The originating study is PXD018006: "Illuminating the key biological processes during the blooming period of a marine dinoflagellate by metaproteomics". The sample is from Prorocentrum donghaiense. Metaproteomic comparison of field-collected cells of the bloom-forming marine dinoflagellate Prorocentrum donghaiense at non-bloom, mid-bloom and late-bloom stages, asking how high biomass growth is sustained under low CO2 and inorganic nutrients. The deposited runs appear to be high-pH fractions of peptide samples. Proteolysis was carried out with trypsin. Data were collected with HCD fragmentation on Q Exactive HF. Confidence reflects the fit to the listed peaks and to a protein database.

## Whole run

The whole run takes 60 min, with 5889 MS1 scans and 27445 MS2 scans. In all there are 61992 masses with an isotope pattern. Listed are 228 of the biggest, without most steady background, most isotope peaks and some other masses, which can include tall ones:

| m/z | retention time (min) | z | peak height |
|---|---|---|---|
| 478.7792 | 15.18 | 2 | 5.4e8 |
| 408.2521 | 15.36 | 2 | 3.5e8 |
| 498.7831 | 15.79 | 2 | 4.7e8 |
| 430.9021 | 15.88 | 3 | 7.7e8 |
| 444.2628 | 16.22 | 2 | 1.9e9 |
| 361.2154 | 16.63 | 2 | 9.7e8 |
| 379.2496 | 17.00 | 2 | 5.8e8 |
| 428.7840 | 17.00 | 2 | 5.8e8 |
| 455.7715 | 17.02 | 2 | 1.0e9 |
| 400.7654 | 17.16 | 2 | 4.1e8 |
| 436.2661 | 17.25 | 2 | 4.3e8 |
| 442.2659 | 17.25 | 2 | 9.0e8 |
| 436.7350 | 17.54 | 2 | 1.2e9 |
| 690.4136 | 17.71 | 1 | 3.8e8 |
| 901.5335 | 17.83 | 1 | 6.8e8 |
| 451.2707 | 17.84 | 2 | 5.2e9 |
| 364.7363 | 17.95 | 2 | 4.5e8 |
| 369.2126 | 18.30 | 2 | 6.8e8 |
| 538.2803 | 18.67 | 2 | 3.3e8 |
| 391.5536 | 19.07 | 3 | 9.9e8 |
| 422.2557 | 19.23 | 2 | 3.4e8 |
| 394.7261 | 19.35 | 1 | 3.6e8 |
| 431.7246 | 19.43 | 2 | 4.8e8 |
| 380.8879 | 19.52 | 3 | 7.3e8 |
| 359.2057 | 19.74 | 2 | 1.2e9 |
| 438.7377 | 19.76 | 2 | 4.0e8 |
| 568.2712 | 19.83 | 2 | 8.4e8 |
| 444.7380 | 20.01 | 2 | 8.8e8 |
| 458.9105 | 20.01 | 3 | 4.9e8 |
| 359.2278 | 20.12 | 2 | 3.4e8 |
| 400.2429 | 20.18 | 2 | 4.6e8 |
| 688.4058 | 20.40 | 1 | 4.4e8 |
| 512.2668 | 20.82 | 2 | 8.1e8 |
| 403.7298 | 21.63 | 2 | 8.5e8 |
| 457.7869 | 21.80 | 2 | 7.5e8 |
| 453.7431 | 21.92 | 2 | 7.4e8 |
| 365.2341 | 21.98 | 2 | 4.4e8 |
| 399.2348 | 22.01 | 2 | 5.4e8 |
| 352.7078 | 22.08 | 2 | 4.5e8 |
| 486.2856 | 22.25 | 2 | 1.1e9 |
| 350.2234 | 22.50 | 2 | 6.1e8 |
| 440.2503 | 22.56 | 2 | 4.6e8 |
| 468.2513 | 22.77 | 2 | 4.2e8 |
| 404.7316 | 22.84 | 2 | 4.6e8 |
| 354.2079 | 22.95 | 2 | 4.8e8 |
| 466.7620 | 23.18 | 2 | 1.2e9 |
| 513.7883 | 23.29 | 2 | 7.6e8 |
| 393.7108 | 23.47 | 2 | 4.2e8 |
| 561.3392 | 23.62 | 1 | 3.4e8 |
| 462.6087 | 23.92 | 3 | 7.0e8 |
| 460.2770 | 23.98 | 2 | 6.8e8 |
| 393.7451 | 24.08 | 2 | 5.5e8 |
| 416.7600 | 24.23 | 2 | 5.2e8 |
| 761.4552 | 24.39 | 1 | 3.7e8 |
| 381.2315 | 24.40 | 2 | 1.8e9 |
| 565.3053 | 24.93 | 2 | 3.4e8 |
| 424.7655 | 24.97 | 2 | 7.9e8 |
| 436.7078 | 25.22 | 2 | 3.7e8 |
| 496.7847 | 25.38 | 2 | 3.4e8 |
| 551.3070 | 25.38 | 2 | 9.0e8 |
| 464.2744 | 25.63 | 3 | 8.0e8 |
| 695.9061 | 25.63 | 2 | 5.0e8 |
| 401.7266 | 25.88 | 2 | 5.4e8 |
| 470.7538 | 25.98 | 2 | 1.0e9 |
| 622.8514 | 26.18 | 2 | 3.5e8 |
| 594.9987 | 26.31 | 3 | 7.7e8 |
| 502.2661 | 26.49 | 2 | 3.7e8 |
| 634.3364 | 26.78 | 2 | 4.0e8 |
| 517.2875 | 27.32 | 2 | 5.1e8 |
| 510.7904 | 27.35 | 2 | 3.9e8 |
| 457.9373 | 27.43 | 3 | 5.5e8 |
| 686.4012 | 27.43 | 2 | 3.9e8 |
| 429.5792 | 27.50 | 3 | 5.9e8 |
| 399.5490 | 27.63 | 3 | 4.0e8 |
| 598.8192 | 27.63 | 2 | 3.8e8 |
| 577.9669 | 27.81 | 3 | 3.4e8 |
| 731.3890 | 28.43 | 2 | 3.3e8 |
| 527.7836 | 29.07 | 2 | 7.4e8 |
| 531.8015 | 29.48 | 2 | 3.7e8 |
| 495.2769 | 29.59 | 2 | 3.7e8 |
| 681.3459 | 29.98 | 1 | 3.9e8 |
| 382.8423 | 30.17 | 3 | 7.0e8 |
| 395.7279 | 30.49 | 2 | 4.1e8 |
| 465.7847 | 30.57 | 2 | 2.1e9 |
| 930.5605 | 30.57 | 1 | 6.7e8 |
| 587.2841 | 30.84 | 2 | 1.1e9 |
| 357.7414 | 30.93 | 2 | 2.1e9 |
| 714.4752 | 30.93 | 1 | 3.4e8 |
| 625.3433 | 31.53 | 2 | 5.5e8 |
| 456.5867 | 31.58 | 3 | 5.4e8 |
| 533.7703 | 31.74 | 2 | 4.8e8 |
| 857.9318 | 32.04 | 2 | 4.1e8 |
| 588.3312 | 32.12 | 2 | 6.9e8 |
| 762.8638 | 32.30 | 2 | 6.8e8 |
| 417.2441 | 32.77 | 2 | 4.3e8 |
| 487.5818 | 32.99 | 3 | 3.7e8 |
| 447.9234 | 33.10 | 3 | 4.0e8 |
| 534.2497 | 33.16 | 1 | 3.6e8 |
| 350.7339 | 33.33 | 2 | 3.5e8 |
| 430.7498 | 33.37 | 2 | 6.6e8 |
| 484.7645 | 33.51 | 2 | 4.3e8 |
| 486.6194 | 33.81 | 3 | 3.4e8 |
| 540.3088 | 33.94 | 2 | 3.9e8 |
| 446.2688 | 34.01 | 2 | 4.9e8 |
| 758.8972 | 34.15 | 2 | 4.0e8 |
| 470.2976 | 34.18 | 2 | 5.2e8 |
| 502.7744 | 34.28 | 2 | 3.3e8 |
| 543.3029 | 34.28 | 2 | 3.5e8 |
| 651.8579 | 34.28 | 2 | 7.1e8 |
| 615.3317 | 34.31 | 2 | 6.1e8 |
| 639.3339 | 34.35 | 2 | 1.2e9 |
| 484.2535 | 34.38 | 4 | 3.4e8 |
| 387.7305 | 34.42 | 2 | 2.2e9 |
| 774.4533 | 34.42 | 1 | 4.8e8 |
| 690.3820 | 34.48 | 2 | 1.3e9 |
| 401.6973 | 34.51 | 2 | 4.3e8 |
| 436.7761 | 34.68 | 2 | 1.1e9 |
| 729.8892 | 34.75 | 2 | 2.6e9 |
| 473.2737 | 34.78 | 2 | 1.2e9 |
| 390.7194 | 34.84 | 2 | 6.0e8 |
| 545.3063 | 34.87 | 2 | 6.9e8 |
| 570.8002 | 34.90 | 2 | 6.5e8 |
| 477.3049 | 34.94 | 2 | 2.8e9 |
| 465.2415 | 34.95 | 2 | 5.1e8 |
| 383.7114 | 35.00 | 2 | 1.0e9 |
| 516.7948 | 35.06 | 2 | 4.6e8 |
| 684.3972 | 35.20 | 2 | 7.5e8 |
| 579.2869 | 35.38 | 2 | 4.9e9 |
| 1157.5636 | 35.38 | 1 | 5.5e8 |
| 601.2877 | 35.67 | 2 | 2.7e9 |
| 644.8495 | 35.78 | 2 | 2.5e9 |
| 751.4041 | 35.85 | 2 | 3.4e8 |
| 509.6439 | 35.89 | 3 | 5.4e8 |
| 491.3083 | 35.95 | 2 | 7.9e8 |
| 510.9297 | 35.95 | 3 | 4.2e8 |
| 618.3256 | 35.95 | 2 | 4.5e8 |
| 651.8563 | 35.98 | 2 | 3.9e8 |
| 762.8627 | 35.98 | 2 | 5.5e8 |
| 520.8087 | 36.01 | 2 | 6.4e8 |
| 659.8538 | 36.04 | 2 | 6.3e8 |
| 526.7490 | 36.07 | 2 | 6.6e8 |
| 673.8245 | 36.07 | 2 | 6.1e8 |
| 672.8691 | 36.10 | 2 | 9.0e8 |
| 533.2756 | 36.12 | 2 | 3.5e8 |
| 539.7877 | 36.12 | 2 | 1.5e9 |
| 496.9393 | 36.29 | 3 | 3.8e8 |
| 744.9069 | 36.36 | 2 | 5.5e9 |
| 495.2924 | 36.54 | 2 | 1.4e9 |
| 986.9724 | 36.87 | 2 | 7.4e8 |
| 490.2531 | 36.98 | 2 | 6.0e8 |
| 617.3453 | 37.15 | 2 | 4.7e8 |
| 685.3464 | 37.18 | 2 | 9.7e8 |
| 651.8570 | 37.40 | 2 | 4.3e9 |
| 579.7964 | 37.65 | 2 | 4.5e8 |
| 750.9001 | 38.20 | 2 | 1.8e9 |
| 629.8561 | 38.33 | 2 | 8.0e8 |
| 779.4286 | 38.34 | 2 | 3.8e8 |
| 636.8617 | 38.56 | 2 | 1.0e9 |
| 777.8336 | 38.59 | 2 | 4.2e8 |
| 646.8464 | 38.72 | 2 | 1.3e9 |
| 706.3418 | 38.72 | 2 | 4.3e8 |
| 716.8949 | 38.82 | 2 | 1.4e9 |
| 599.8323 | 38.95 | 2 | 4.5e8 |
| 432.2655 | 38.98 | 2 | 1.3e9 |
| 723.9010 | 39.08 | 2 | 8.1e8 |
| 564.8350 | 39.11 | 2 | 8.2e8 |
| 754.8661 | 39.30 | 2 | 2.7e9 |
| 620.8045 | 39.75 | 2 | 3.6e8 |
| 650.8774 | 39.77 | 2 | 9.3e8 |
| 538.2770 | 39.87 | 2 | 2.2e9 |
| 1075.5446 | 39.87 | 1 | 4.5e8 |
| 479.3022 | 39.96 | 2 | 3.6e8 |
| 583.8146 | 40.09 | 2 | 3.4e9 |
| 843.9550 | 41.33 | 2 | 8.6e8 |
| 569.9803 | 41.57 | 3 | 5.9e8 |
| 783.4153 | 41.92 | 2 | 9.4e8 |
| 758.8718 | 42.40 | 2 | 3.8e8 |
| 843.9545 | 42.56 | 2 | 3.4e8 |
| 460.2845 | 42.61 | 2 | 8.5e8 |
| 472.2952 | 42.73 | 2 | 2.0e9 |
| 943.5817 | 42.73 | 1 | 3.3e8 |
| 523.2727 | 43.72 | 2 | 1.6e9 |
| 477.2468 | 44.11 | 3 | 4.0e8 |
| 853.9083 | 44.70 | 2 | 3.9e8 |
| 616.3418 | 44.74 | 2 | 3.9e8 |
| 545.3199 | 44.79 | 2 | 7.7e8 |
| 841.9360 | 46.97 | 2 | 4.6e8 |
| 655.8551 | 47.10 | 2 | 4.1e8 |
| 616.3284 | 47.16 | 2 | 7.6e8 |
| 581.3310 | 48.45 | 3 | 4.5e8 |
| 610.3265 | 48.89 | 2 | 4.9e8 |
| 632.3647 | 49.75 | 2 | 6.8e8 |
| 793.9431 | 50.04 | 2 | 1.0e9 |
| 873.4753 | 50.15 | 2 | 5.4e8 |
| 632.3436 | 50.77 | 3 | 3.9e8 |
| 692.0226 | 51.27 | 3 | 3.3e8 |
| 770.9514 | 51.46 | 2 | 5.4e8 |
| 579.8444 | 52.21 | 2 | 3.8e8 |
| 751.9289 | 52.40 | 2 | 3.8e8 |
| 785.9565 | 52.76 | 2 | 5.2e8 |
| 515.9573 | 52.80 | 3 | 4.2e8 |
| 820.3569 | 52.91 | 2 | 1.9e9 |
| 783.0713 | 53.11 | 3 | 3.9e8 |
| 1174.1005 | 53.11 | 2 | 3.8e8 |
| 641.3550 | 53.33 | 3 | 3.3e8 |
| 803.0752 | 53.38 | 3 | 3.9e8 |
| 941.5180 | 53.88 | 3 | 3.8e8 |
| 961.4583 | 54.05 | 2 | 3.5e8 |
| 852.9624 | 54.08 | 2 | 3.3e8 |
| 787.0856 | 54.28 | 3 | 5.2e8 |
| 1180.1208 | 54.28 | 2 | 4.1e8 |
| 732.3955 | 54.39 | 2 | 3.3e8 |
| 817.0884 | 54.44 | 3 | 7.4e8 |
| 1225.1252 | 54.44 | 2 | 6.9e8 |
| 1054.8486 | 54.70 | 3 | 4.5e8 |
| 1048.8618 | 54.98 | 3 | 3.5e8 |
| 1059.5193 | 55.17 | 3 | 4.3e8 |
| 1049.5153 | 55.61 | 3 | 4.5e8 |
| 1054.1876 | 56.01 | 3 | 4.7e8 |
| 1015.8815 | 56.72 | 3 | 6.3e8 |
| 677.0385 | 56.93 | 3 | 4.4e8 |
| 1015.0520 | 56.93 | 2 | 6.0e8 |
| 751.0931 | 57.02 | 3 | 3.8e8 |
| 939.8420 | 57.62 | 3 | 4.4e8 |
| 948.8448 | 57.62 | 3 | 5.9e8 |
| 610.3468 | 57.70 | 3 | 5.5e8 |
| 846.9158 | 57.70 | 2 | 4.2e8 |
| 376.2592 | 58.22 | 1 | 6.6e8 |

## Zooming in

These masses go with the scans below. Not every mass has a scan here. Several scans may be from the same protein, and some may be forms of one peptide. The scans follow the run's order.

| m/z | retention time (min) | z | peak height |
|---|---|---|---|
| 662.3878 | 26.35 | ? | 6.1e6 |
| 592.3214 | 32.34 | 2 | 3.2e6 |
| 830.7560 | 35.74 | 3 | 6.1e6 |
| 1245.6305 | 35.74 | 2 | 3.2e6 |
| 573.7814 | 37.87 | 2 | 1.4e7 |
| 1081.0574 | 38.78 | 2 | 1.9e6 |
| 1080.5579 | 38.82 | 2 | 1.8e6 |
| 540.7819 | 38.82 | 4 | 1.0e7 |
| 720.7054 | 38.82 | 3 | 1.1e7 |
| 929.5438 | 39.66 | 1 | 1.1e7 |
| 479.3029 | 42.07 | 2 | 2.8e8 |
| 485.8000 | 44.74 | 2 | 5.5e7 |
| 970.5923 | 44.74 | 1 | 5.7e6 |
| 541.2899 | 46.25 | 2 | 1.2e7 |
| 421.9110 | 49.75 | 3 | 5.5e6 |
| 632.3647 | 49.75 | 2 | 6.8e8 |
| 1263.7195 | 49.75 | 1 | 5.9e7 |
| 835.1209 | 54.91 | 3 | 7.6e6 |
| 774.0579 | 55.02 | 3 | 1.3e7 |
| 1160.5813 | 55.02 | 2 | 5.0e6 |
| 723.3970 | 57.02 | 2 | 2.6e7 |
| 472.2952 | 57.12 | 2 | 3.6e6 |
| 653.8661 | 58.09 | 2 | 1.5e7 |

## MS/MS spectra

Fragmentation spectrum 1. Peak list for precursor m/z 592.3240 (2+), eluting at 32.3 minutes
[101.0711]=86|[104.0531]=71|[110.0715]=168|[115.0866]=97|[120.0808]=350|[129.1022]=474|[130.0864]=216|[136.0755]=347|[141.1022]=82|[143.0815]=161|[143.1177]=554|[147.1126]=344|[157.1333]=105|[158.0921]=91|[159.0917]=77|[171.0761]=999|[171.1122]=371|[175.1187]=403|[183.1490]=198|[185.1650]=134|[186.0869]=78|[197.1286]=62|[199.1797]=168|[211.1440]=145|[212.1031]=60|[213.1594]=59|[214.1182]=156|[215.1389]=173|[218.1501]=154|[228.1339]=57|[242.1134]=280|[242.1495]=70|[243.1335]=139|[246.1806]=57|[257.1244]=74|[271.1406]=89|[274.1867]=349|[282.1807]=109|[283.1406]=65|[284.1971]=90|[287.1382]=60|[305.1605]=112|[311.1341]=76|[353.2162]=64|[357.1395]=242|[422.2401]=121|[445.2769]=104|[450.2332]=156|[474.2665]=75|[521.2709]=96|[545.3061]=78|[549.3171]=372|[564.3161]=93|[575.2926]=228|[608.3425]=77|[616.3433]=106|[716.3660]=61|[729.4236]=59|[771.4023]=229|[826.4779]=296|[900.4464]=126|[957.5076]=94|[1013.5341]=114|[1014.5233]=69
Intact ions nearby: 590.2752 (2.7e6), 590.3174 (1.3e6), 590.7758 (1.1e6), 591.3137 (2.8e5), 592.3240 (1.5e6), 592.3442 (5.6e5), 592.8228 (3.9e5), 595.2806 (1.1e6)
Match: AVLEYYAQVK (confidence 99%)
From: a variant or close relative of Uncharacterized protein (PCOR1329_LOCUS79703, A0ABN9XTJ8, Prorocentrum cordatum)
Assigned peaks:
- 101.0711: immonium Q
- 129.1022: y1-H2O
- 130.0864: y1-NH3
- 136.0755: immonium Y
- 143.1177: a2
- 147.1126: y1
- 171.1122: b2
- 246.1806: y2
- 284.1971: b3
- 445.2769: y4
- 608.3425: y5
- 771.4023: y6
- 900.4464: y7
- 1013.5341: y8

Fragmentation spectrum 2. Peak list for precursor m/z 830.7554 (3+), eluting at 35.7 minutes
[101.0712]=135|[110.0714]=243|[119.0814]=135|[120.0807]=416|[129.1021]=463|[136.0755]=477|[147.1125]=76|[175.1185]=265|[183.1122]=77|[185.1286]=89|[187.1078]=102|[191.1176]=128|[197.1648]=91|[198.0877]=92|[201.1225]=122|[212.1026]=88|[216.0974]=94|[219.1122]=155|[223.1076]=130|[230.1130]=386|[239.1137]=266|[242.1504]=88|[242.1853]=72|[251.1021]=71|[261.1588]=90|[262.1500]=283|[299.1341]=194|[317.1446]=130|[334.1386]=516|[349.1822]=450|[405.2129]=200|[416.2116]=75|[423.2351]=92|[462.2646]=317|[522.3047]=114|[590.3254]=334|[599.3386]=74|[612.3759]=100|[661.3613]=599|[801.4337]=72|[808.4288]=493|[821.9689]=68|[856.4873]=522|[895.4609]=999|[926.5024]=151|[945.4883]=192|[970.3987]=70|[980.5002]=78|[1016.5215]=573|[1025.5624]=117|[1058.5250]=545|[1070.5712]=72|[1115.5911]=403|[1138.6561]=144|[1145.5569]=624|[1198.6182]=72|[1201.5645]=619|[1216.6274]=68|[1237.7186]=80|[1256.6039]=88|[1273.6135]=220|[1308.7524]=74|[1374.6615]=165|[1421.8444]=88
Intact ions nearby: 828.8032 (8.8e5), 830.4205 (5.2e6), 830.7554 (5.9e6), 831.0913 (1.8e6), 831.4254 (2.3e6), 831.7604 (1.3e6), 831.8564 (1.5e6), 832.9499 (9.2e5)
Match: KILEDTTSGAVTQSYSFAQLSSR selected as M+1 (confidence 99%)
From: Uncharacterized protein (PCOR1329_LOCUS79703, A0ABN9XTJ8, Prorocentrum cordatum)
Assigned peaks:
- 101.0712: immonium Q
- 120.0807: immonium F
- 136.0755: immonium Y
- 175.1185: y1
- 183.1122: internal-VT-H2O
- 191.1176: internal-FA-CO
- 198.0877: internal-QS-H2O
- 201.1225: internal-VT
- 212.1026: internal-TQ-H2O
- 216.0974: internal-QS
- 219.1122: internal-FA
- 223.1076: internal-SY-CO
- 230.1130: internal-TQ
- 242.1504: internal-QL
- 242.1853: b2
- 251.1021: internal-SY
- 262.1500: y2
- 299.1341: internal-TQS-H2O
- 317.1446: internal-TQS
- 349.1822: y3
- 416.2116: internal-VTQS
- 462.2646: y4
- 590.3254: y5
- 599.3386: b5
- 661.3613: y6
- 801.4337: b7
- 808.4288: y7
- 895.4609: y8
- 945.4883: b9
- 1016.5215: b10
- 1058.5250: y9
- 1115.5911: b11
- 1145.5569: y10
- 1198.6182: b12-H2O
- 1273.6135: y11
- 1374.6615: y12

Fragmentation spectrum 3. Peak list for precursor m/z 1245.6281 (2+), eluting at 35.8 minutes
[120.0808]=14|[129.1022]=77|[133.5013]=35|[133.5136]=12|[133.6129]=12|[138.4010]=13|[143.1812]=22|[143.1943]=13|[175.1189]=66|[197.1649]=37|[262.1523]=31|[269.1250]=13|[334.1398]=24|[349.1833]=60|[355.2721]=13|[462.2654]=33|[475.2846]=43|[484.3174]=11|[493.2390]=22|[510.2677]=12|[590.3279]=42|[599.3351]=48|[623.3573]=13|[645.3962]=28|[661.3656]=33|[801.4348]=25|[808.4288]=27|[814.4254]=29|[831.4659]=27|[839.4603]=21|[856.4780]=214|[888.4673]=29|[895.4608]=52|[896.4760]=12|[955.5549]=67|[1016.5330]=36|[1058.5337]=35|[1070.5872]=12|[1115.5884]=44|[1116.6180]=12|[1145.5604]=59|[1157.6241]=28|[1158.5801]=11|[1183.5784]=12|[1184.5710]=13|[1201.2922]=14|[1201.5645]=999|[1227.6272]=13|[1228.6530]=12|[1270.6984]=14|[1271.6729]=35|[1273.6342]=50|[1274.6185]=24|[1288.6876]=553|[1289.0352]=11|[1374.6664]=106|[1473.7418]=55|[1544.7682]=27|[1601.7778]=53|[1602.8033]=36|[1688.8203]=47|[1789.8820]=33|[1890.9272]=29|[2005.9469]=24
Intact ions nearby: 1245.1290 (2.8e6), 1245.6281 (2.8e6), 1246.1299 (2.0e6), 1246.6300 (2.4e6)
Match: KILEDTTSGAVTQSYSFAQLSSR selected as M+1 (confidence 99%)
From: Uncharacterized protein (PCOR1329_LOCUS79703, A0ABN9XTJ8, Prorocentrum cordatum)
Assigned peaks:
- 120.0808: immonium F
- 175.1189: y1
- 262.1523: y2
- 349.1833: y3
- 355.2721: b3
- 462.2654: y4
- 484.3174: b4
- 590.3279: y5
- 599.3351: b5
- 661.3656: y6
- 801.4348: b7
- 808.4288: y7
- 888.4673: b8
- 895.4608: y8
- 1016.5330: b10
- 1058.5337: y9
- 1115.5884: b11
- 1145.5604: y10
- 1273.6342: y11
- 1374.6664: y12
- 1473.7418: y13
- 1544.7682: y14
- 1601.7778: y15
- 1688.8203: y16
- 1789.8820: y17
- 1890.9272: y18
- 2005.9469: y19

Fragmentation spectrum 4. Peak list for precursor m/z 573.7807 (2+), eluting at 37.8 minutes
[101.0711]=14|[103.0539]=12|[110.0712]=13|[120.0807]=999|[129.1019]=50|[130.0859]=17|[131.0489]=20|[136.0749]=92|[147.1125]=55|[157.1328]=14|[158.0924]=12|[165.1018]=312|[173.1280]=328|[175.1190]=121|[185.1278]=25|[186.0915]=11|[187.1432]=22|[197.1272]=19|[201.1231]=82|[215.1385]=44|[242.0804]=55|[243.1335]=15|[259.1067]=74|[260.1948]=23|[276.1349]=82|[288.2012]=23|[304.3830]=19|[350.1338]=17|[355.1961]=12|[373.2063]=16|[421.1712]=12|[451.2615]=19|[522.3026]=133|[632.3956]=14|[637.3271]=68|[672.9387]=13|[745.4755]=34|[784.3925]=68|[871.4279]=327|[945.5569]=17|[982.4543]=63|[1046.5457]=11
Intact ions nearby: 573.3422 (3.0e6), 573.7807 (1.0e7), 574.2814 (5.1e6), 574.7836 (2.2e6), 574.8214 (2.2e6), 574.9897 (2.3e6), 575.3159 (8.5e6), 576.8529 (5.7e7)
Match: FQSFDAYLR (confidence 99%)
From: Uncharacterized protein (PCOR1329_LOCUS66590, A0ABN9WIJ1, Prorocentrum cordatum)
Assigned peaks:
- 101.0711: immonium Q
- 120.0807: immonium F
- 136.0749: immonium Y
- 158.0924: y1-NH3
- 175.1190: y1
- 259.1067: b2-NH3
- 276.1349: b2
- 288.2012: y2
- 350.1338: internal-SFD
- 421.1712: internal-SFDA
- 451.2615: y3
- 522.3026: y4
- 637.3271: y5
- 784.3925: y6
- 871.4279: y7
- 982.4543: y8-NH3

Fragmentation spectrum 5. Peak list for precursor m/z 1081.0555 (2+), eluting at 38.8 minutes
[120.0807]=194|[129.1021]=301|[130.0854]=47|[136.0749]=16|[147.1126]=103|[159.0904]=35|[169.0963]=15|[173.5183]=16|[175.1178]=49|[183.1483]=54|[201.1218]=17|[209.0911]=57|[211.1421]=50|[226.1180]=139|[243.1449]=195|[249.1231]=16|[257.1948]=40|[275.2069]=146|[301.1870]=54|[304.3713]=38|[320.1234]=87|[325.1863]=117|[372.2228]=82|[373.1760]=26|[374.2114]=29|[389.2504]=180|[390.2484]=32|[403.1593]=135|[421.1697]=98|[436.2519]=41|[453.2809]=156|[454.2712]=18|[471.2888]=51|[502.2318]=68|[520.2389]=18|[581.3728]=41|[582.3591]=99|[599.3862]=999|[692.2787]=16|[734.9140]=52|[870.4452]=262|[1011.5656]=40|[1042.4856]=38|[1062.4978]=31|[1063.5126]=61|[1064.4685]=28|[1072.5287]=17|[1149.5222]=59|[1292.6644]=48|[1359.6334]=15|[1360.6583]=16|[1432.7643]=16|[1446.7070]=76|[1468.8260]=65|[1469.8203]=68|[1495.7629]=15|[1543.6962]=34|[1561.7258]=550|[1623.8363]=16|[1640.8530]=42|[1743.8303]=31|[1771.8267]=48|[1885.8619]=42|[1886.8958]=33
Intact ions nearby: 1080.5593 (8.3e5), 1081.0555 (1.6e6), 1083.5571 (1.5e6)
Match: DGFTVGDGPFRPLSDPLNKK selected as M+1 (confidence 99%)
From: SEP domain-containing protein (PCOR1329_LOCUS61924, A0ABN9VXX4, Prorocentrum cordatum)
Assigned peaks:
- 120.0807: immonium F
- 129.1021: y1-H2O
- 130.0854: y1-NH3
- 147.1126: y1
- 183.1483: internal-PL-CO
- 201.1218: internal-TV
- 211.1421: internal-PL
- 243.1449: internal-NK
- 249.1231: internal-FT
- 257.1948: y2-H2O
- 275.2069: y2
- 320.1234: b3
- 325.1863: internal-PLN
- 372.2228: y3-NH3
- 389.2504: y3
- 403.1593: b4-H2O
- 421.1697: b4
- 453.2809: internal-PLNK
- 502.2318: b5-H2O
- 520.2389: b5
- 582.3591: y5-NH3
- 599.3862: y5
- 692.2787: b7
- 734.9140: y13 2+
- 1149.5222: b11
- 1446.7070: b14
- 1468.8260: y13
- 1469.8203: y13 M+1
- 1543.6962: b15-H2O
- 1561.7258: b15
- 1623.8363: y15-NH3
- 1640.8530: y15

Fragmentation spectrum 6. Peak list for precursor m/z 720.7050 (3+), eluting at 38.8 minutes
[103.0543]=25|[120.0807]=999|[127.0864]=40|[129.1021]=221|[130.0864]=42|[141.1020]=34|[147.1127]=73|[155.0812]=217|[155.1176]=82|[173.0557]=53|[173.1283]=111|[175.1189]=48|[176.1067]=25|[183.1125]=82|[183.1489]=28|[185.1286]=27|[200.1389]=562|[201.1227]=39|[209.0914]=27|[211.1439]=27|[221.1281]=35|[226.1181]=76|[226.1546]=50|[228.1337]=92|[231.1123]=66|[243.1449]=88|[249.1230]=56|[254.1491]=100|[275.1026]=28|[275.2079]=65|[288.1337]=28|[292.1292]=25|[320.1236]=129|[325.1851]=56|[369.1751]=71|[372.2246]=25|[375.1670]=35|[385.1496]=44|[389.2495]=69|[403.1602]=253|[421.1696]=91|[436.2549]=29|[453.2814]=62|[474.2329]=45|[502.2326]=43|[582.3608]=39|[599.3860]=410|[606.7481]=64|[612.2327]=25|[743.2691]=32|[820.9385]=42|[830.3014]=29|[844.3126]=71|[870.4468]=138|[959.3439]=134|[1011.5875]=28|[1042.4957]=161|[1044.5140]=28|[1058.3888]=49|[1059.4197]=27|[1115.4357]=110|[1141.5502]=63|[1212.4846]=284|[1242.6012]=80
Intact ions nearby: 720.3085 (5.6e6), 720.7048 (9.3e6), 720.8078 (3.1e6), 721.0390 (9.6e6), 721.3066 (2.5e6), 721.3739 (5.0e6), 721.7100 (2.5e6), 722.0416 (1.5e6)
Match: DGFTVGDGPFRPLSDPLNKK (confidence 90%)
From: SEP domain-containing protein (PCOR1329_LOCUS61924, A0ABN9VXX4, Prorocentrum cordatum)
Assigned peaks:
- 120.0807: immonium F
- 129.1021: y1-H2O
- 130.0864: y1-NH3
- 147.1127: y1
- 173.0557: b2
- 275.2079: y2
- 292.1292: a3
- 320.1236: b3
- 325.1851: internal-PLN
- 372.2246: y3-NH3
- 389.2495: y3
- 403.1602: b4-H2O
- 421.1696: b4
- 453.2814: internal-PLNK
- 502.2326: b5-H2O
- 582.3608: y5-NH3
- 599.3860: y5
- 820.9385: y15 2+
- 1011.5875: y9

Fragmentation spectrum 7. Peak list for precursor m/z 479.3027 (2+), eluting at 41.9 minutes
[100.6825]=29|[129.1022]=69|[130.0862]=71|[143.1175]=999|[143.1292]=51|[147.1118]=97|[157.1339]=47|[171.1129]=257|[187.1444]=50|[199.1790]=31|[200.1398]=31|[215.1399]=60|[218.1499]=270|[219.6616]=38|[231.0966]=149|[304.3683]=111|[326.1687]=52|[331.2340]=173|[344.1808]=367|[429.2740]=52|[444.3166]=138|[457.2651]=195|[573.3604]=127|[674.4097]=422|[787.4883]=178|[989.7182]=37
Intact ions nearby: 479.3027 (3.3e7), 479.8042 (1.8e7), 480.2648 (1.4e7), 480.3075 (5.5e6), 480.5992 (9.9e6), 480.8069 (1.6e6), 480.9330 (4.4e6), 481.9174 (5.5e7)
Match: unassigned

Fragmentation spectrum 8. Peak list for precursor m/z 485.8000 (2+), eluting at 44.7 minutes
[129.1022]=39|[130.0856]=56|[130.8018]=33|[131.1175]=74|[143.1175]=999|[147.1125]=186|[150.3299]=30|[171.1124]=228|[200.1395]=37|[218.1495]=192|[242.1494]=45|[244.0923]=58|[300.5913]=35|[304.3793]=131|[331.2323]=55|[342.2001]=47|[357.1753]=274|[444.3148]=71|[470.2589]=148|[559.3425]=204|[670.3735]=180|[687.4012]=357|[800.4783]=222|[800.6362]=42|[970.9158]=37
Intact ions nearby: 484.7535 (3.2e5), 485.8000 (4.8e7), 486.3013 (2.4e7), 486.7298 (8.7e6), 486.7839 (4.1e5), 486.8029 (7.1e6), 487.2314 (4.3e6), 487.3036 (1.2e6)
Match: GLIQDLIAK (confidence 99%)
From: a variant or close relative of Uncharacterized protein (PCOR1329_LOCUS79703, A0ABN9XTJ8, Prorocentrum cordatum)
Assigned peaks:
- 129.1022: y1-H2O
- 130.0856: y1-NH3
- 143.1175: a2
- 147.1125: y1
- 171.1124: b2
- 200.1395: y2-H2O
- 218.1495: y2
- 242.1494: internal-IQ
- 244.0923: internal-QD
- 331.2323: y3
- 342.2001: internal-DLI
- 357.1753: internal-IQD
- 444.3148: y4
- 470.2589: internal-LIQD
- 559.3425: y5
- 670.3735: y6-NH3
- 687.4012: y6
- 800.4783: y7

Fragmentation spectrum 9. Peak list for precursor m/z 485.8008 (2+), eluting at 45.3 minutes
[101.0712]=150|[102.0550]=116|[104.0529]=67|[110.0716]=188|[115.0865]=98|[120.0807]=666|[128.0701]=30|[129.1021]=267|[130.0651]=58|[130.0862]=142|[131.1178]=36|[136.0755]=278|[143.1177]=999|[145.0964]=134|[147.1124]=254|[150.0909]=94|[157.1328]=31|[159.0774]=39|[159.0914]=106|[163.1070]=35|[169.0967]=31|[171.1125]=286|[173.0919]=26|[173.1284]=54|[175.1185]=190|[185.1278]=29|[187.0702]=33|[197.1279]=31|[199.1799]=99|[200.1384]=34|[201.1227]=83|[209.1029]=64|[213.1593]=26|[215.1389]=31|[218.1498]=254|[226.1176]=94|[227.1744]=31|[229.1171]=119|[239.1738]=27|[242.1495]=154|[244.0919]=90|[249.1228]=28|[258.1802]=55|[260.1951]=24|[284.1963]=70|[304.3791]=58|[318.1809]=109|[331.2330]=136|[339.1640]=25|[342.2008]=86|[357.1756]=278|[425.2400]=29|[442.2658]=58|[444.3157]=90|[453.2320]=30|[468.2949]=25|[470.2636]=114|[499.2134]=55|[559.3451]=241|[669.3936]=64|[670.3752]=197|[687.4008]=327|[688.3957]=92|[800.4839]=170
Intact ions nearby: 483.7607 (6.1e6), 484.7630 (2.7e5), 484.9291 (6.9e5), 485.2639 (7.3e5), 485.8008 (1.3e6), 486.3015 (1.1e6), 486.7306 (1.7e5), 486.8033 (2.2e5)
The same precursor as scan 8. Shared peaks include scan 8's b2, y1, y2, y3, y4, y5, y6 and y7.
Match: GLIQDLIAK (confidence 99%)
From: a variant or close relative of Uncharacterized protein (PCOR1329_LOCUS79703, A0ABN9XTJ8, Prorocentrum cordatum)
Assigned peaks:
- 101.0712: immonium Q
- 129.1021: y1-H2O
- 130.0862: y1-NH3
- 143.1177: a2
- 147.1124: y1
- 157.1328: internal-IA-CO
- 171.1125: b2
- 185.1278: internal-IA
- 199.1799: internal-LI-CO
- 200.1384: y2-H2O
- 201.1227: y2-NH3
- 218.1498: y2
- 227.1744: internal-LI
- 229.1171: internal-DL
- 242.1495: internal-IQ
- 244.0919: internal-QD
- 284.1963: b3
- 331.2330: y3
- 342.2008: internal-DLI
- 357.1756: internal-IQD
- 444.3157: y4
- 559.3451: y5
- 669.3936: y6-H2O
- 670.3752: y6-NH3
- 687.4008: y6
- 800.4839: y7

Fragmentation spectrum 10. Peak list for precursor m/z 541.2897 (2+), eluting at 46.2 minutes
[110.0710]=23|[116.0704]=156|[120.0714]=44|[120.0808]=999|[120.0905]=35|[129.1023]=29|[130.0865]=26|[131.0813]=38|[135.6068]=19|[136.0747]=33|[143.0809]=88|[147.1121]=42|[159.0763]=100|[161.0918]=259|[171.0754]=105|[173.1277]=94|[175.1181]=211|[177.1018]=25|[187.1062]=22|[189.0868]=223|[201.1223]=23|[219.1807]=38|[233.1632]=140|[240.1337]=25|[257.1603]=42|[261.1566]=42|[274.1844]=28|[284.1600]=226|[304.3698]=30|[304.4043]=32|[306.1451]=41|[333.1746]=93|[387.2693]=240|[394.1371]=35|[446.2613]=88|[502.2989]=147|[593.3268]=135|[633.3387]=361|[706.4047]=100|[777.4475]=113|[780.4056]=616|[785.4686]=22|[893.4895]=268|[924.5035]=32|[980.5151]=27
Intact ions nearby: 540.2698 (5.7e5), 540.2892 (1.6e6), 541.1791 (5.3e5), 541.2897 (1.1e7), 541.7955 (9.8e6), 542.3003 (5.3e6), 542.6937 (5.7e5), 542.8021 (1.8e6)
Match: TSLFMDIVR (confidence 99%)
From: Haloacid dehalogenase-like hydrolase domain-containing protein (PCOR1329_LOCUS75791, A0ABN9XDJ2, Prorocentrum cordatum)
Assigned peaks:
- 120.0808: immonium F
- 161.0918: a2
- 171.0754: b2-H2O
- 173.1277: internal-SL-CO
- 175.1181: y1
- 189.0868: b2
- 201.1223: internal-SL
- 257.1603: y2-NH3
- 274.1844: y2
- 284.1600: b3-H2O
- 387.2693: y3
- 502.2989: y4
- 633.3387: y5
- 780.4056: y6
- 893.4895: y7
- 980.5151: y8

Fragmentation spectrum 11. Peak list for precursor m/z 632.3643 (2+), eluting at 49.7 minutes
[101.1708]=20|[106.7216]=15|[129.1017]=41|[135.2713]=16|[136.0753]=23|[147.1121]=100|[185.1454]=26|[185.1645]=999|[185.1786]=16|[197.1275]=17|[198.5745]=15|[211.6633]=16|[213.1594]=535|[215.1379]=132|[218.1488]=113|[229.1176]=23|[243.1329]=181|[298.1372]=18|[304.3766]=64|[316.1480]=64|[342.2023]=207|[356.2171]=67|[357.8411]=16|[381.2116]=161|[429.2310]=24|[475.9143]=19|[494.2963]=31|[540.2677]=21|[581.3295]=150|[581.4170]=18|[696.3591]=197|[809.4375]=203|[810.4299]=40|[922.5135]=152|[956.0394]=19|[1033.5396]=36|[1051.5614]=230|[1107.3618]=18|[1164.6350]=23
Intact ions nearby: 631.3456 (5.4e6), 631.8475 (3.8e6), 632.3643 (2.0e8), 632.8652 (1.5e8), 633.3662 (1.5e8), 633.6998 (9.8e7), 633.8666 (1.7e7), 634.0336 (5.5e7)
Match: VLELLDSLYAK (confidence 99%)
From: Uncharacterized protein (PCOR1329_LOCUS79703, A0ABN9XTJ8, Prorocentrum cordatum)
Assigned peaks:
- 129.1017: y1-H2O
- 136.0753: immonium Y
- 147.1121: y1
- 185.1645: a2
- 213.1594: b2
- 215.1379: internal-LE-CO
- 218.1488: y2
- 229.1176: internal-LD
- 243.1329: internal-LE
- 298.1372: internal-LDS-H2O
- 316.1480: internal-LDS
- 342.2023: b3
- 356.2171: internal-LEL
- 381.2116: y3
- 429.2310: internal-LLDS
- 494.2963: y4
- 581.3295: y5
- 696.3591: y6
- 809.4375: y7
- 922.5135: y8
- 1033.5396: y9-H2O
- 1051.5614: y9
- 1164.6350: y10

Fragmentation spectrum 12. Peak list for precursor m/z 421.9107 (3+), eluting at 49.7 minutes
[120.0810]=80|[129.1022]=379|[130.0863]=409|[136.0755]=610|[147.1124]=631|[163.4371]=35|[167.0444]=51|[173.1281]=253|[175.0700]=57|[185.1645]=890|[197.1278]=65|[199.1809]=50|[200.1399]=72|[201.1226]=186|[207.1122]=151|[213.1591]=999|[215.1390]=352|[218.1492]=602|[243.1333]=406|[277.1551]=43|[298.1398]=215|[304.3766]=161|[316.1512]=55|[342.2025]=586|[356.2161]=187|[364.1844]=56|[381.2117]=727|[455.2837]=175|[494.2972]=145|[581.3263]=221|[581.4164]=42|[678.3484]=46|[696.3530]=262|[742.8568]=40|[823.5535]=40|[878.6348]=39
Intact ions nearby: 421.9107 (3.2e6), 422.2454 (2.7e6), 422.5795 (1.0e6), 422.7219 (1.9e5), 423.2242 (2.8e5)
The same neutral mass as scan 11, in a different charge state and at about the same time. Recurring here: that scan's b2, b3, y1, y2, y3, y4, y5 and y6.
Match: VLELLDSLYAK (confidence 99%)
From: Uncharacterized protein (PCOR1329_LOCUS79703, A0ABN9XTJ8, Prorocentrum cordatum)
Assigned peaks:
- 129.1022: y1-H2O
- 130.0863: y1-NH3
- 136.0755: immonium Y
- 147.1124: y1
- 185.1645: a2
- 200.1399: y2-H2O
- 201.1226: y2-NH3
- 213.1591: b2
- 215.1390: internal-LE-CO
- 218.1492: y2
- 243.1333: internal-LE
- 277.1551: internal-LY
- 298.1398: internal-LDS-H2O
- 316.1512: internal-LDS
- 342.2025: b3
- 356.2161: internal-LEL
- 364.1844: y3-NH3
- 381.2117: y3
- 455.2837: b4
- 494.2972: y4
- 581.3263: y5
- 678.3484: y6-H2O
- 696.3530: y6

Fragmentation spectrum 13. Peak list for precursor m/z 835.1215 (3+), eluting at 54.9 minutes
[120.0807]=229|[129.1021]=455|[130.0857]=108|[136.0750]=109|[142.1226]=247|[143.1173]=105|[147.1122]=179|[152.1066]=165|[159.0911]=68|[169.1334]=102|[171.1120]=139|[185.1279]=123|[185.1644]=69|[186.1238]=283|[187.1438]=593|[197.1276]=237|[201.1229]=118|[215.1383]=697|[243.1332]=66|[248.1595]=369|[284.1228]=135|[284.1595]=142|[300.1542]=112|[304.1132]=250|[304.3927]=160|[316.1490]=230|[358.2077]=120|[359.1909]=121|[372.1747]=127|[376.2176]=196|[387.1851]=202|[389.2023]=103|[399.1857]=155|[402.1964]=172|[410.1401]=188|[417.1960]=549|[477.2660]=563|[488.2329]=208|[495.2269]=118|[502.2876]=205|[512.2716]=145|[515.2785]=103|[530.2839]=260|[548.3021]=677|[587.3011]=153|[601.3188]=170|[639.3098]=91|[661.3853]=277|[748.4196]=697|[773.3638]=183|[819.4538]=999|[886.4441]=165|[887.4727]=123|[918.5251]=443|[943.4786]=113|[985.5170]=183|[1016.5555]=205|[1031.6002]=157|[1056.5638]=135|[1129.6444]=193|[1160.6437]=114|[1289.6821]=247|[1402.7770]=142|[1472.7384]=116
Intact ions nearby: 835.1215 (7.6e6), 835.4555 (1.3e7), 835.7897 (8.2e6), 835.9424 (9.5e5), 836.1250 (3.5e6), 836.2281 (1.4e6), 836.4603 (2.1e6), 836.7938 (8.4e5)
Match: LTSDIAVSEGKIEELVASIATQTK (confidence 99%)
From: a variant or close relative of Uncharacterized protein (PCOR1329_LOCUS79703, A0ABN9XTJ8, Prorocentrum cordatum)
Assigned peaks:
- 129.1021: y1-H2O
- 130.0857: y1-NH3
- 143.1173: internal-AV-CO
- 147.1122: y1
- 171.1120: internal-AV
- 185.1279: internal-IA
- 186.1238: internal-GK
- 187.1438: a2
- 197.1276: b2-H2O
- 201.1229: internal-SI
- 215.1383: b2
- 243.1332: internal-IE
- 248.1595: y2
- 284.1595: b3-H2O
- 300.1542: internal-DIA
- 304.1132: internal-TSD
- 316.1490: internal-SDI
- 358.2077: y3-H2O
- 359.1909: y3-NH3
- 372.1747: internal-IEE
- 376.2176: y3
- 387.1851: internal-SDIA
- 389.2023: a4
- 399.1857: b4-H2O
- 402.1964: internal-SEGK
- 417.1960: b4
- 477.2660: y4
- 502.2876: a5
- 512.2716: b5-H2O
- 530.2839: b5
- 548.3021: y5
- 601.3188: b6
- 661.3853: y6
- 748.4196: y7
- 819.4538: y8
- 918.5251: y9
- 1031.6002: y10
- 1160.6437: y11
- 1289.6821: y12
- 1402.7770: y13
- 1472.7384: b14

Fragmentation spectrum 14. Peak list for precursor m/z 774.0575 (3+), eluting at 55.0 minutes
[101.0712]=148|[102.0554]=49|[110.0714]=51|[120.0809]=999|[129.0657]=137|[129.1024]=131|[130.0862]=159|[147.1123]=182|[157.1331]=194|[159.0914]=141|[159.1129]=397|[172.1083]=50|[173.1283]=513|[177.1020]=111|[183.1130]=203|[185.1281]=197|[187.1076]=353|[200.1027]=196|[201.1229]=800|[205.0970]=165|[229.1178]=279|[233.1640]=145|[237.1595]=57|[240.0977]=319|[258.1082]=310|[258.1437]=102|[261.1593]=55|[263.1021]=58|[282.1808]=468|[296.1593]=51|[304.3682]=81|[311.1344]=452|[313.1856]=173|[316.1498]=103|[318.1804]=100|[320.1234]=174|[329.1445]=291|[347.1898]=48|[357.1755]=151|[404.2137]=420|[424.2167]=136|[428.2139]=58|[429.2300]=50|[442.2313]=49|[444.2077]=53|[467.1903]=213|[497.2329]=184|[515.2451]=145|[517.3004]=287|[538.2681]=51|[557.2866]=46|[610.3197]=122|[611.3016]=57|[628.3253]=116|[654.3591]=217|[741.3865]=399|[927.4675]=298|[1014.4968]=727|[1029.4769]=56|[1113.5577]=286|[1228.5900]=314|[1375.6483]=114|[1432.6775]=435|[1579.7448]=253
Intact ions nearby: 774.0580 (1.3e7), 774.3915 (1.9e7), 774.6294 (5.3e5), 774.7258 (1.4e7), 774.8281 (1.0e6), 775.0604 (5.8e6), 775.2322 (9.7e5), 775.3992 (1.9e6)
Match: ISVEQALFGFDVSWSHLGAEK (confidence 99%)
From: Uncharacterized protein (PCOR1329_LOCUS73822, A0ABN9X6A1, Prorocentrum cordatum)
Assigned peaks:
- 101.0712: immonium Q
- 102.0554: immonium E
- 110.0714: immonium H
- 120.0809: immonium F
- 129.0657: internal-GA
- 129.1024: y1-H2O
- 130.0862: y1-NH3
- 147.1123: y1
- 157.1331: internal-AL-CO
- 159.0914: immonium W
- 159.1129: internal-SV-CO
- 172.1083: internal-QA-CO
- 173.1283: a2
- 177.1020: internal-FG-CO
- 183.1130: b2-H2O
- 185.1281: internal-AL
- 187.1076: internal-SV
- 200.1027: internal-QA
- 201.1229: b2
- 205.0970: internal-FG
- 229.1178: internal-VE
- 233.1640: internal-LF-CO
- 240.0977: internal-EQ-H2O
- 258.1082: internal-EQ
- 258.1437: y2-H2O
- 261.1593: internal-LF
- 263.1021: internal-FD
- 282.1808: b3-H2O
- 311.1344: internal-EQA-H2O
- 313.1856: internal-QAL
- 316.1498: internal-SVE
- 318.1804: internal-LFG
- 320.1234: internal-GFD
- 329.1445: internal-EQA
- 347.1898: y3
- 357.1755: internal-VEQ
- 404.2137: y4
- 428.2139: internal-VEQA
- 429.2300: b4
- 444.2077: internal-SVEQ
- 467.1903: internal-FGFD
- 517.3004: y5
- 557.2866: b5
- 610.3197: b6-H2O
- 611.3016: b6-NH3
- 628.3253: b6
- 654.3591: y6
- 741.3865: y7
- 927.4675: y8
- 1014.4968: y9
- 1113.5577: y10
- 1228.5900: y11
- 1375.6483: y12
- 1432.6775: y13
- 1579.7448: y14

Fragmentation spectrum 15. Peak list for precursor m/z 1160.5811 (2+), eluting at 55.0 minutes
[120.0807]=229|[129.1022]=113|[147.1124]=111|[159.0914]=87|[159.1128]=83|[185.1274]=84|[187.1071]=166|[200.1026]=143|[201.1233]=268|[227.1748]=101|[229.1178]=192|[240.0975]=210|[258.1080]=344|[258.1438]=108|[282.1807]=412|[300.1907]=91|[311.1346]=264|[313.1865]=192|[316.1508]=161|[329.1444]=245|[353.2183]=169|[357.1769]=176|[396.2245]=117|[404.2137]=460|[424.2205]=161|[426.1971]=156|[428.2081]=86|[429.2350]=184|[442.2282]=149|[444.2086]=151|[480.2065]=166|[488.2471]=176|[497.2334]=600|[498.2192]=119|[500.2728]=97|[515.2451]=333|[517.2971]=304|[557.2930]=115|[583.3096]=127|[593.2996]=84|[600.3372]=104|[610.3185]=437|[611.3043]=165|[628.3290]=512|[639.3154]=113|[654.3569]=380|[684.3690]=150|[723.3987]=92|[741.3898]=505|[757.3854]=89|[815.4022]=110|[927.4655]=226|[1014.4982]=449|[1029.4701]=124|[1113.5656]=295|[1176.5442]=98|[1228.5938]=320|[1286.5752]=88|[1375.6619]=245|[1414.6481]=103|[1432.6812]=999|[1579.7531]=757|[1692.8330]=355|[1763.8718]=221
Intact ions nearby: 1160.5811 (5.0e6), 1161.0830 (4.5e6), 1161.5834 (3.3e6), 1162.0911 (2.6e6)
Same neutral mass as scan 14, at another charge and at about the same time. The peaks in common include scan 14's y6, y7, y8, y9, y10, y11, y12 and y13.
Match: ISVEQALFGFDVSWSHLGAEK (confidence 99%)
From: Uncharacterized protein (PCOR1329_LOCUS73822, A0ABN9X6A1, Prorocentrum cordatum)
Assigned peaks:
- 120.0807: immonium F
- 129.1022: y1-H2O
- 147.1124: y1
- 159.0914: immonium W
- 159.1128: internal-SV-CO
- 185.1274: internal-AL
- 187.1071: internal-SV
- 200.1026: internal-QA
- 201.1233: b2
- 229.1178: internal-VE
- 240.0975: internal-EQ-H2O
- 258.1080: internal-EQ
- 258.1438: y2-H2O
- 282.1807: b3-H2O
- 300.1907: b3
- 311.1346: internal-EQA-H2O
- 313.1865: internal-QAL
- 316.1508: internal-SVE
- 329.1444: internal-EQA
- 357.1769: internal-VEQ
- 404.2137: y4
- 429.2350: b4
- 442.2282: internal-EQAL
- 444.2086: internal-SVEQ
- 500.2728: y5-NH3
- 517.2971: y5
- 557.2930: b5
- 600.3372: a6
- 610.3185: b6-H2O
- 611.3043: b6-NH3
- 628.3290: b6
- 654.3569: y6
- 723.3987: b7-H2O
- 741.3898: y7
- 927.4655: y8
- 1014.4982: y9
- 1113.5656: y10
- 1228.5938: y11
- 1375.6619: y12
- 1432.6812: y13
- 1692.8330: y15
- 1763.8718: y16

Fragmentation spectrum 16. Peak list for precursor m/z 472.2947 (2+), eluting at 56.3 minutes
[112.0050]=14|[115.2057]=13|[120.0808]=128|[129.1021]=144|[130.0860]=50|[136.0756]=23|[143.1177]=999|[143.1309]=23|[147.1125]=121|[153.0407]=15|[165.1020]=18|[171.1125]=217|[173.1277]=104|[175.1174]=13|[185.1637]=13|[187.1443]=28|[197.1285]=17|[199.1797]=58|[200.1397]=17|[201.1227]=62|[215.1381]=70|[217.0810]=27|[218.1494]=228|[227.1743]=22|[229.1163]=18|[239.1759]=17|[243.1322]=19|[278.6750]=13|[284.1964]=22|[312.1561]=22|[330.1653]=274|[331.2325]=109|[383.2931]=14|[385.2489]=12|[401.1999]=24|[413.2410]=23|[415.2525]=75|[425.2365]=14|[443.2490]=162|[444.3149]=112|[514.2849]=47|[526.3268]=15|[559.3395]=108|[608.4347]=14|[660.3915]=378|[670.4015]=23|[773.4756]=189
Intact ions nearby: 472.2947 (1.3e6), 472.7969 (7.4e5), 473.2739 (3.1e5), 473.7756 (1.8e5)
Match: GLITDLIAK (confidence 99%)
From: a variant or close relative of Uncharacterized protein (PCOR1329_LOCUS79703, A0ABN9XTJ8, Prorocentrum cordatum)
Assigned peaks:
- 129.1021: y1-H2O
- 130.0860: y1-NH3
- 143.1177: a2
- 147.1125: y1
- 171.1125: b2
- 187.1443: internal-IT-CO
- 197.1285: internal-IT-H2O
- 199.1797: internal-LI-CO
- 200.1397: y2-H2O
- 201.1227: y2-NH3
- 215.1381: internal-IT
- 217.0810: internal-TD
- 218.1494: y2
- 227.1743: internal-LI
- 229.1163: internal-DL
- 284.1964: b3
- 312.1561: internal-ITD-H2O
- 330.1653: internal-ITD
- 331.2325: y3
- 413.2410: internal-DLIA
- 443.2490: internal-LITD
- 444.3149: y4
- 559.3395: y5
- 660.3915: y6
- 773.4756: y7

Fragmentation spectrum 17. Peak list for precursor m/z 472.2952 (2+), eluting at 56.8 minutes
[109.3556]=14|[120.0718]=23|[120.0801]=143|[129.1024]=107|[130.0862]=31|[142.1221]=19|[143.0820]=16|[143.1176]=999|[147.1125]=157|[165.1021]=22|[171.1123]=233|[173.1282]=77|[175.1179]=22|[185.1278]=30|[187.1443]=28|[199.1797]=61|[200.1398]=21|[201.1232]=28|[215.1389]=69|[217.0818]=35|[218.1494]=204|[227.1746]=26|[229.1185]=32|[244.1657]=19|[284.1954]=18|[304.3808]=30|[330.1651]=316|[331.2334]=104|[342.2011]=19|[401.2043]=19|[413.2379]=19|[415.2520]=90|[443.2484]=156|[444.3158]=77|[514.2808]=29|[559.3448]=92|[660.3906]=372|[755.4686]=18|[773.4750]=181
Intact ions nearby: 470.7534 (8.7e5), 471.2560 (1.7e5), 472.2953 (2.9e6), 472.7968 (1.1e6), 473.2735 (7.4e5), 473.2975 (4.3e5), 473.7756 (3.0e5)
Same precursor as scan 16. Recurring here: scan 16's b3, y1, y2, y3, y4, y5, y6 and y7.
Match: GLITDLIAK (confidence 99%)
From: a variant or close relative of Uncharacterized protein (PCOR1329_LOCUS79703, A0ABN9XTJ8, Prorocentrum cordatum)
Assigned peaks:
- 129.1024: y1-H2O
- 130.0862: y1-NH3
- 143.1176: a2
- 147.1125: y1
- 171.1123: b2
- 185.1278: internal-IA
- 187.1443: internal-IT-CO
- 199.1797: internal-LI-CO
- 200.1398: y2-H2O
- 201.1232: y2-NH3
- 215.1389: internal-IT
- 217.0818: internal-TD
- 218.1494: y2
- 227.1746: internal-LI
- 229.1185: internal-DL
- 284.1954: b3
- 330.1651: internal-ITD
- 331.2334: y3
- 342.2011: internal-DLI
- 413.2379: internal-DLIA
- 443.2484: internal-LITD
- 444.3158: y4
- 559.3448: y5
- 660.3906: y6
- 755.4686: y7-H2O
- 773.4750: y7

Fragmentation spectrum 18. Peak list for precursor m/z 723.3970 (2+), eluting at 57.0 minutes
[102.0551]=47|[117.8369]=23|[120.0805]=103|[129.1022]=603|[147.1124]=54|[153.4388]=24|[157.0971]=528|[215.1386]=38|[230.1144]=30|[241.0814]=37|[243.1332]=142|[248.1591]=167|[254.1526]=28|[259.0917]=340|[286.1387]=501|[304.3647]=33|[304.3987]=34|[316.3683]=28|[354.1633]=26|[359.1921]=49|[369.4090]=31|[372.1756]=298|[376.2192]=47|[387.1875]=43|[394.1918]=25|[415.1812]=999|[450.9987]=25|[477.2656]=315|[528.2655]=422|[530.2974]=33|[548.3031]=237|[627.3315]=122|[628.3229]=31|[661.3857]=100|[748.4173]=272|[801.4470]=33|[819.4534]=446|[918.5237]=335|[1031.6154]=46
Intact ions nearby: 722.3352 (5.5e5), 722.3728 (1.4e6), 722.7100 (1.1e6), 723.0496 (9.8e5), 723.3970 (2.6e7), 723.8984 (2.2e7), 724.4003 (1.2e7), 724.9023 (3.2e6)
Compared with scan 13, this peptide measures about 1057.56 Da lighter. The peaks in common include scan 13's y3, y4, y5, y6, y7, y8, y9 and y10. Shifted by that mass: that scan's b14 to 415.1812 (b3 here).
Match: (carb)-IEELVASIATQTK (confidence 90%)
From: Uncharacterized protein (PCOR1329_LOCUS79703, A0ABN9XTJ8, Prorocentrum cordatum)
Assigned peaks:
- 102.0551: immonium E
- 129.1022: a1
- 147.1124: y1
- 157.0971: b1
- 215.1386: internal-EL-CO
- 230.1144: internal-TQ
- 241.0814: internal-EE-H2O
- 243.1332: internal-EL
- 248.1591: y2
- 259.0917: internal-EE
- 286.1387: b2
- 354.1633: internal-EEL-H2O
- 359.1921: y3-NH3
- 372.1756: internal-EEL
- 376.2192: y3
- 387.1875: a3
- 415.1812: b3
- 477.2656: y4
- 528.2655: b4
- 530.2974: y5-H2O
- 548.3031: y5
- 627.3315: b5
- 661.3857: y6
- 748.4173: y7
- 801.4470: y8-H2O
- 819.4534: y8
- 918.5237: y9
- 1031.6154: y10

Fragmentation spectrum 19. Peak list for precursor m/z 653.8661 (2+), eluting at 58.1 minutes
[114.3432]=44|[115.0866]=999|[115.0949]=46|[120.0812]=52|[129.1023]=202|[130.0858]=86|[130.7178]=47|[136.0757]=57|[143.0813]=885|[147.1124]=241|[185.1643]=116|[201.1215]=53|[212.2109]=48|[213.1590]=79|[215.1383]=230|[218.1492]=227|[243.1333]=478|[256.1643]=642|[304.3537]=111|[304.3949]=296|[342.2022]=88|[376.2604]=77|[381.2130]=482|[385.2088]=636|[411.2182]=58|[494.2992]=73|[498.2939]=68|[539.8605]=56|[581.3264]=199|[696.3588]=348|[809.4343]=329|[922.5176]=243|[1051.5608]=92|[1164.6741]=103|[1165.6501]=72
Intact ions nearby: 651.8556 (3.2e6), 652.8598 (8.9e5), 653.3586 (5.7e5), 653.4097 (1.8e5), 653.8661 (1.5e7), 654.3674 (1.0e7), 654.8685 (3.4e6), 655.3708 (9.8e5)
Against scan 11, this peptide measures about 43.00 Da heavier. Shared peaks include that scan's y2, y3, y4, y5, y6, y7, y8 and y9. Moved by the same mass: that scan's b2 to 256.1643, b3 to 385.2088.
Match: (carb)-VLELLDSLYAK (confidence 90%)
From: Uncharacterized protein (PCOR1329_LOCUS79703, A0ABN9XTJ8, Prorocentrum cordatum)
Assigned peaks:
- 115.0866: a1
- 129.1023: y1-H2O
- 130.0858: y1-NH3
- 136.0757: immonium Y
- 143.0813: b1
- 147.1124: y1
- 201.1215: y2-NH3
- 215.1383: internal-LE-CO
- 218.1492: y2
- 243.1333: internal-LE
- 256.1643: b2
- 342.2022: internal-LLD
- 381.2130: y3
- 385.2088: b3
- 494.2992: y4
- 498.2939: b4
- 581.3264: y5
- 696.3588: y6
- 809.4343: y7
- 922.5176: y8
- 1051.5608: y9
- 1164.6741: y10

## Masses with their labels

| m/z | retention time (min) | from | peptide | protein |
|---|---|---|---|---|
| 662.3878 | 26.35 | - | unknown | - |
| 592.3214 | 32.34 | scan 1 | AVLEYYAQVK | a variant or close relative of Uncharacterized protein (A0ABN9XTJ8) |
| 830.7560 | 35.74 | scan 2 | KILEDTTSGAVTQSYSFAQLSSR selected as M+1 | Uncharacterized protein (A0ABN9XTJ8) |
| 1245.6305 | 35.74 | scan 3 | KILEDTTSGAVTQSYSFAQLSSR selected as M+1 | Uncharacterized protein (A0ABN9XTJ8) |
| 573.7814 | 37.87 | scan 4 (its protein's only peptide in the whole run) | FQSFDAYLR | Uncharacterized protein (A0ABN9WIJ1) (rests on one peptide) |
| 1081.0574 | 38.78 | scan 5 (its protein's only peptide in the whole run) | DGFTVGDGPFRPLSDPLNKK selected as M+1 | SEP domain-containing protein (A0ABN9VXX4) (rests on one peptide) |
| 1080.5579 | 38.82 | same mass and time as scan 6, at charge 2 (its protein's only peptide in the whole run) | DGFTVGDGPFRPLSDPLNKK | SEP domain-containing protein (A0ABN9VXX4) (rests on one peptide) |
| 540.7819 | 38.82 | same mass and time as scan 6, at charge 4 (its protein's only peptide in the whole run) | DGFTVGDGPFRPLSDPLNKK | SEP domain-containing protein (A0ABN9VXX4) (rests on one peptide) |
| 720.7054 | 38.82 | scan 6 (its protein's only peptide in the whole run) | DGFTVGDGPFRPLSDPLNKK | SEP domain-containing protein (A0ABN9VXX4) (rests on one peptide) |
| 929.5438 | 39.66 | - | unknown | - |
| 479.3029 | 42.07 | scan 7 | unknown | - |
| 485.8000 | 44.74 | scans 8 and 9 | GLIQDLIAK | a variant or close relative of Uncharacterized protein (A0ABN9XTJ8) |
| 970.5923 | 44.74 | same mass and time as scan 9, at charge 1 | GLIQDLIAK | a variant or close relative of Uncharacterized protein (A0ABN9XTJ8) |
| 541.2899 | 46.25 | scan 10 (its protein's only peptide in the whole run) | TSLFMDIVR | Haloacid dehalogenase-like hydrolase domain-containing protein (A0ABN9XDJ2) (rests on one peptide) |
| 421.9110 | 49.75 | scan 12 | VLELLDSLYAK | Uncharacterized protein (A0ABN9XTJ8) |
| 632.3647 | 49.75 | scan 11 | VLELLDSLYAK | Uncharacterized protein (A0ABN9XTJ8) |
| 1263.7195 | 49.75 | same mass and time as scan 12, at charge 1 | VLELLDSLYAK | Uncharacterized protein (A0ABN9XTJ8) |
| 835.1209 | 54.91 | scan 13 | LTSDIAVSEGKIEELVASIATQTK | a variant or close relative of Uncharacterized protein (A0ABN9XTJ8) |
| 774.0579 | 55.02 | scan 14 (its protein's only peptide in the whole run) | ISVEQALFGFDVSWSHLGAEK | Uncharacterized protein (A0ABN9X6A1) (rests on one peptide) |
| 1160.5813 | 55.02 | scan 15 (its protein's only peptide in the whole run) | ISVEQALFGFDVSWSHLGAEK | Uncharacterized protein (A0ABN9X6A1) (rests on one peptide) |
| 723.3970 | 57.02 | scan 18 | (carb)-IEELVASIATQTK | Uncharacterized protein (A0ABN9XTJ8) |
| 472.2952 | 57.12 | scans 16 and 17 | GLITDLIAK | a variant or close relative of Uncharacterized protein (A0ABN9XTJ8) |
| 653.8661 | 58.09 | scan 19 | (carb)-VLELLDSLYAK | Uncharacterized protein (A0ABN9XTJ8) |

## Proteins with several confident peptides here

- Scans 1, 2, 3, 8, 9, 11, 12, 13, 16, 17, 18 and 19: 7 peptides of Uncharacterized protein (PCOR1329_LOCUS79703, A0ABN9XTJ8, Prorocentrum cordatum) or of its close relatives.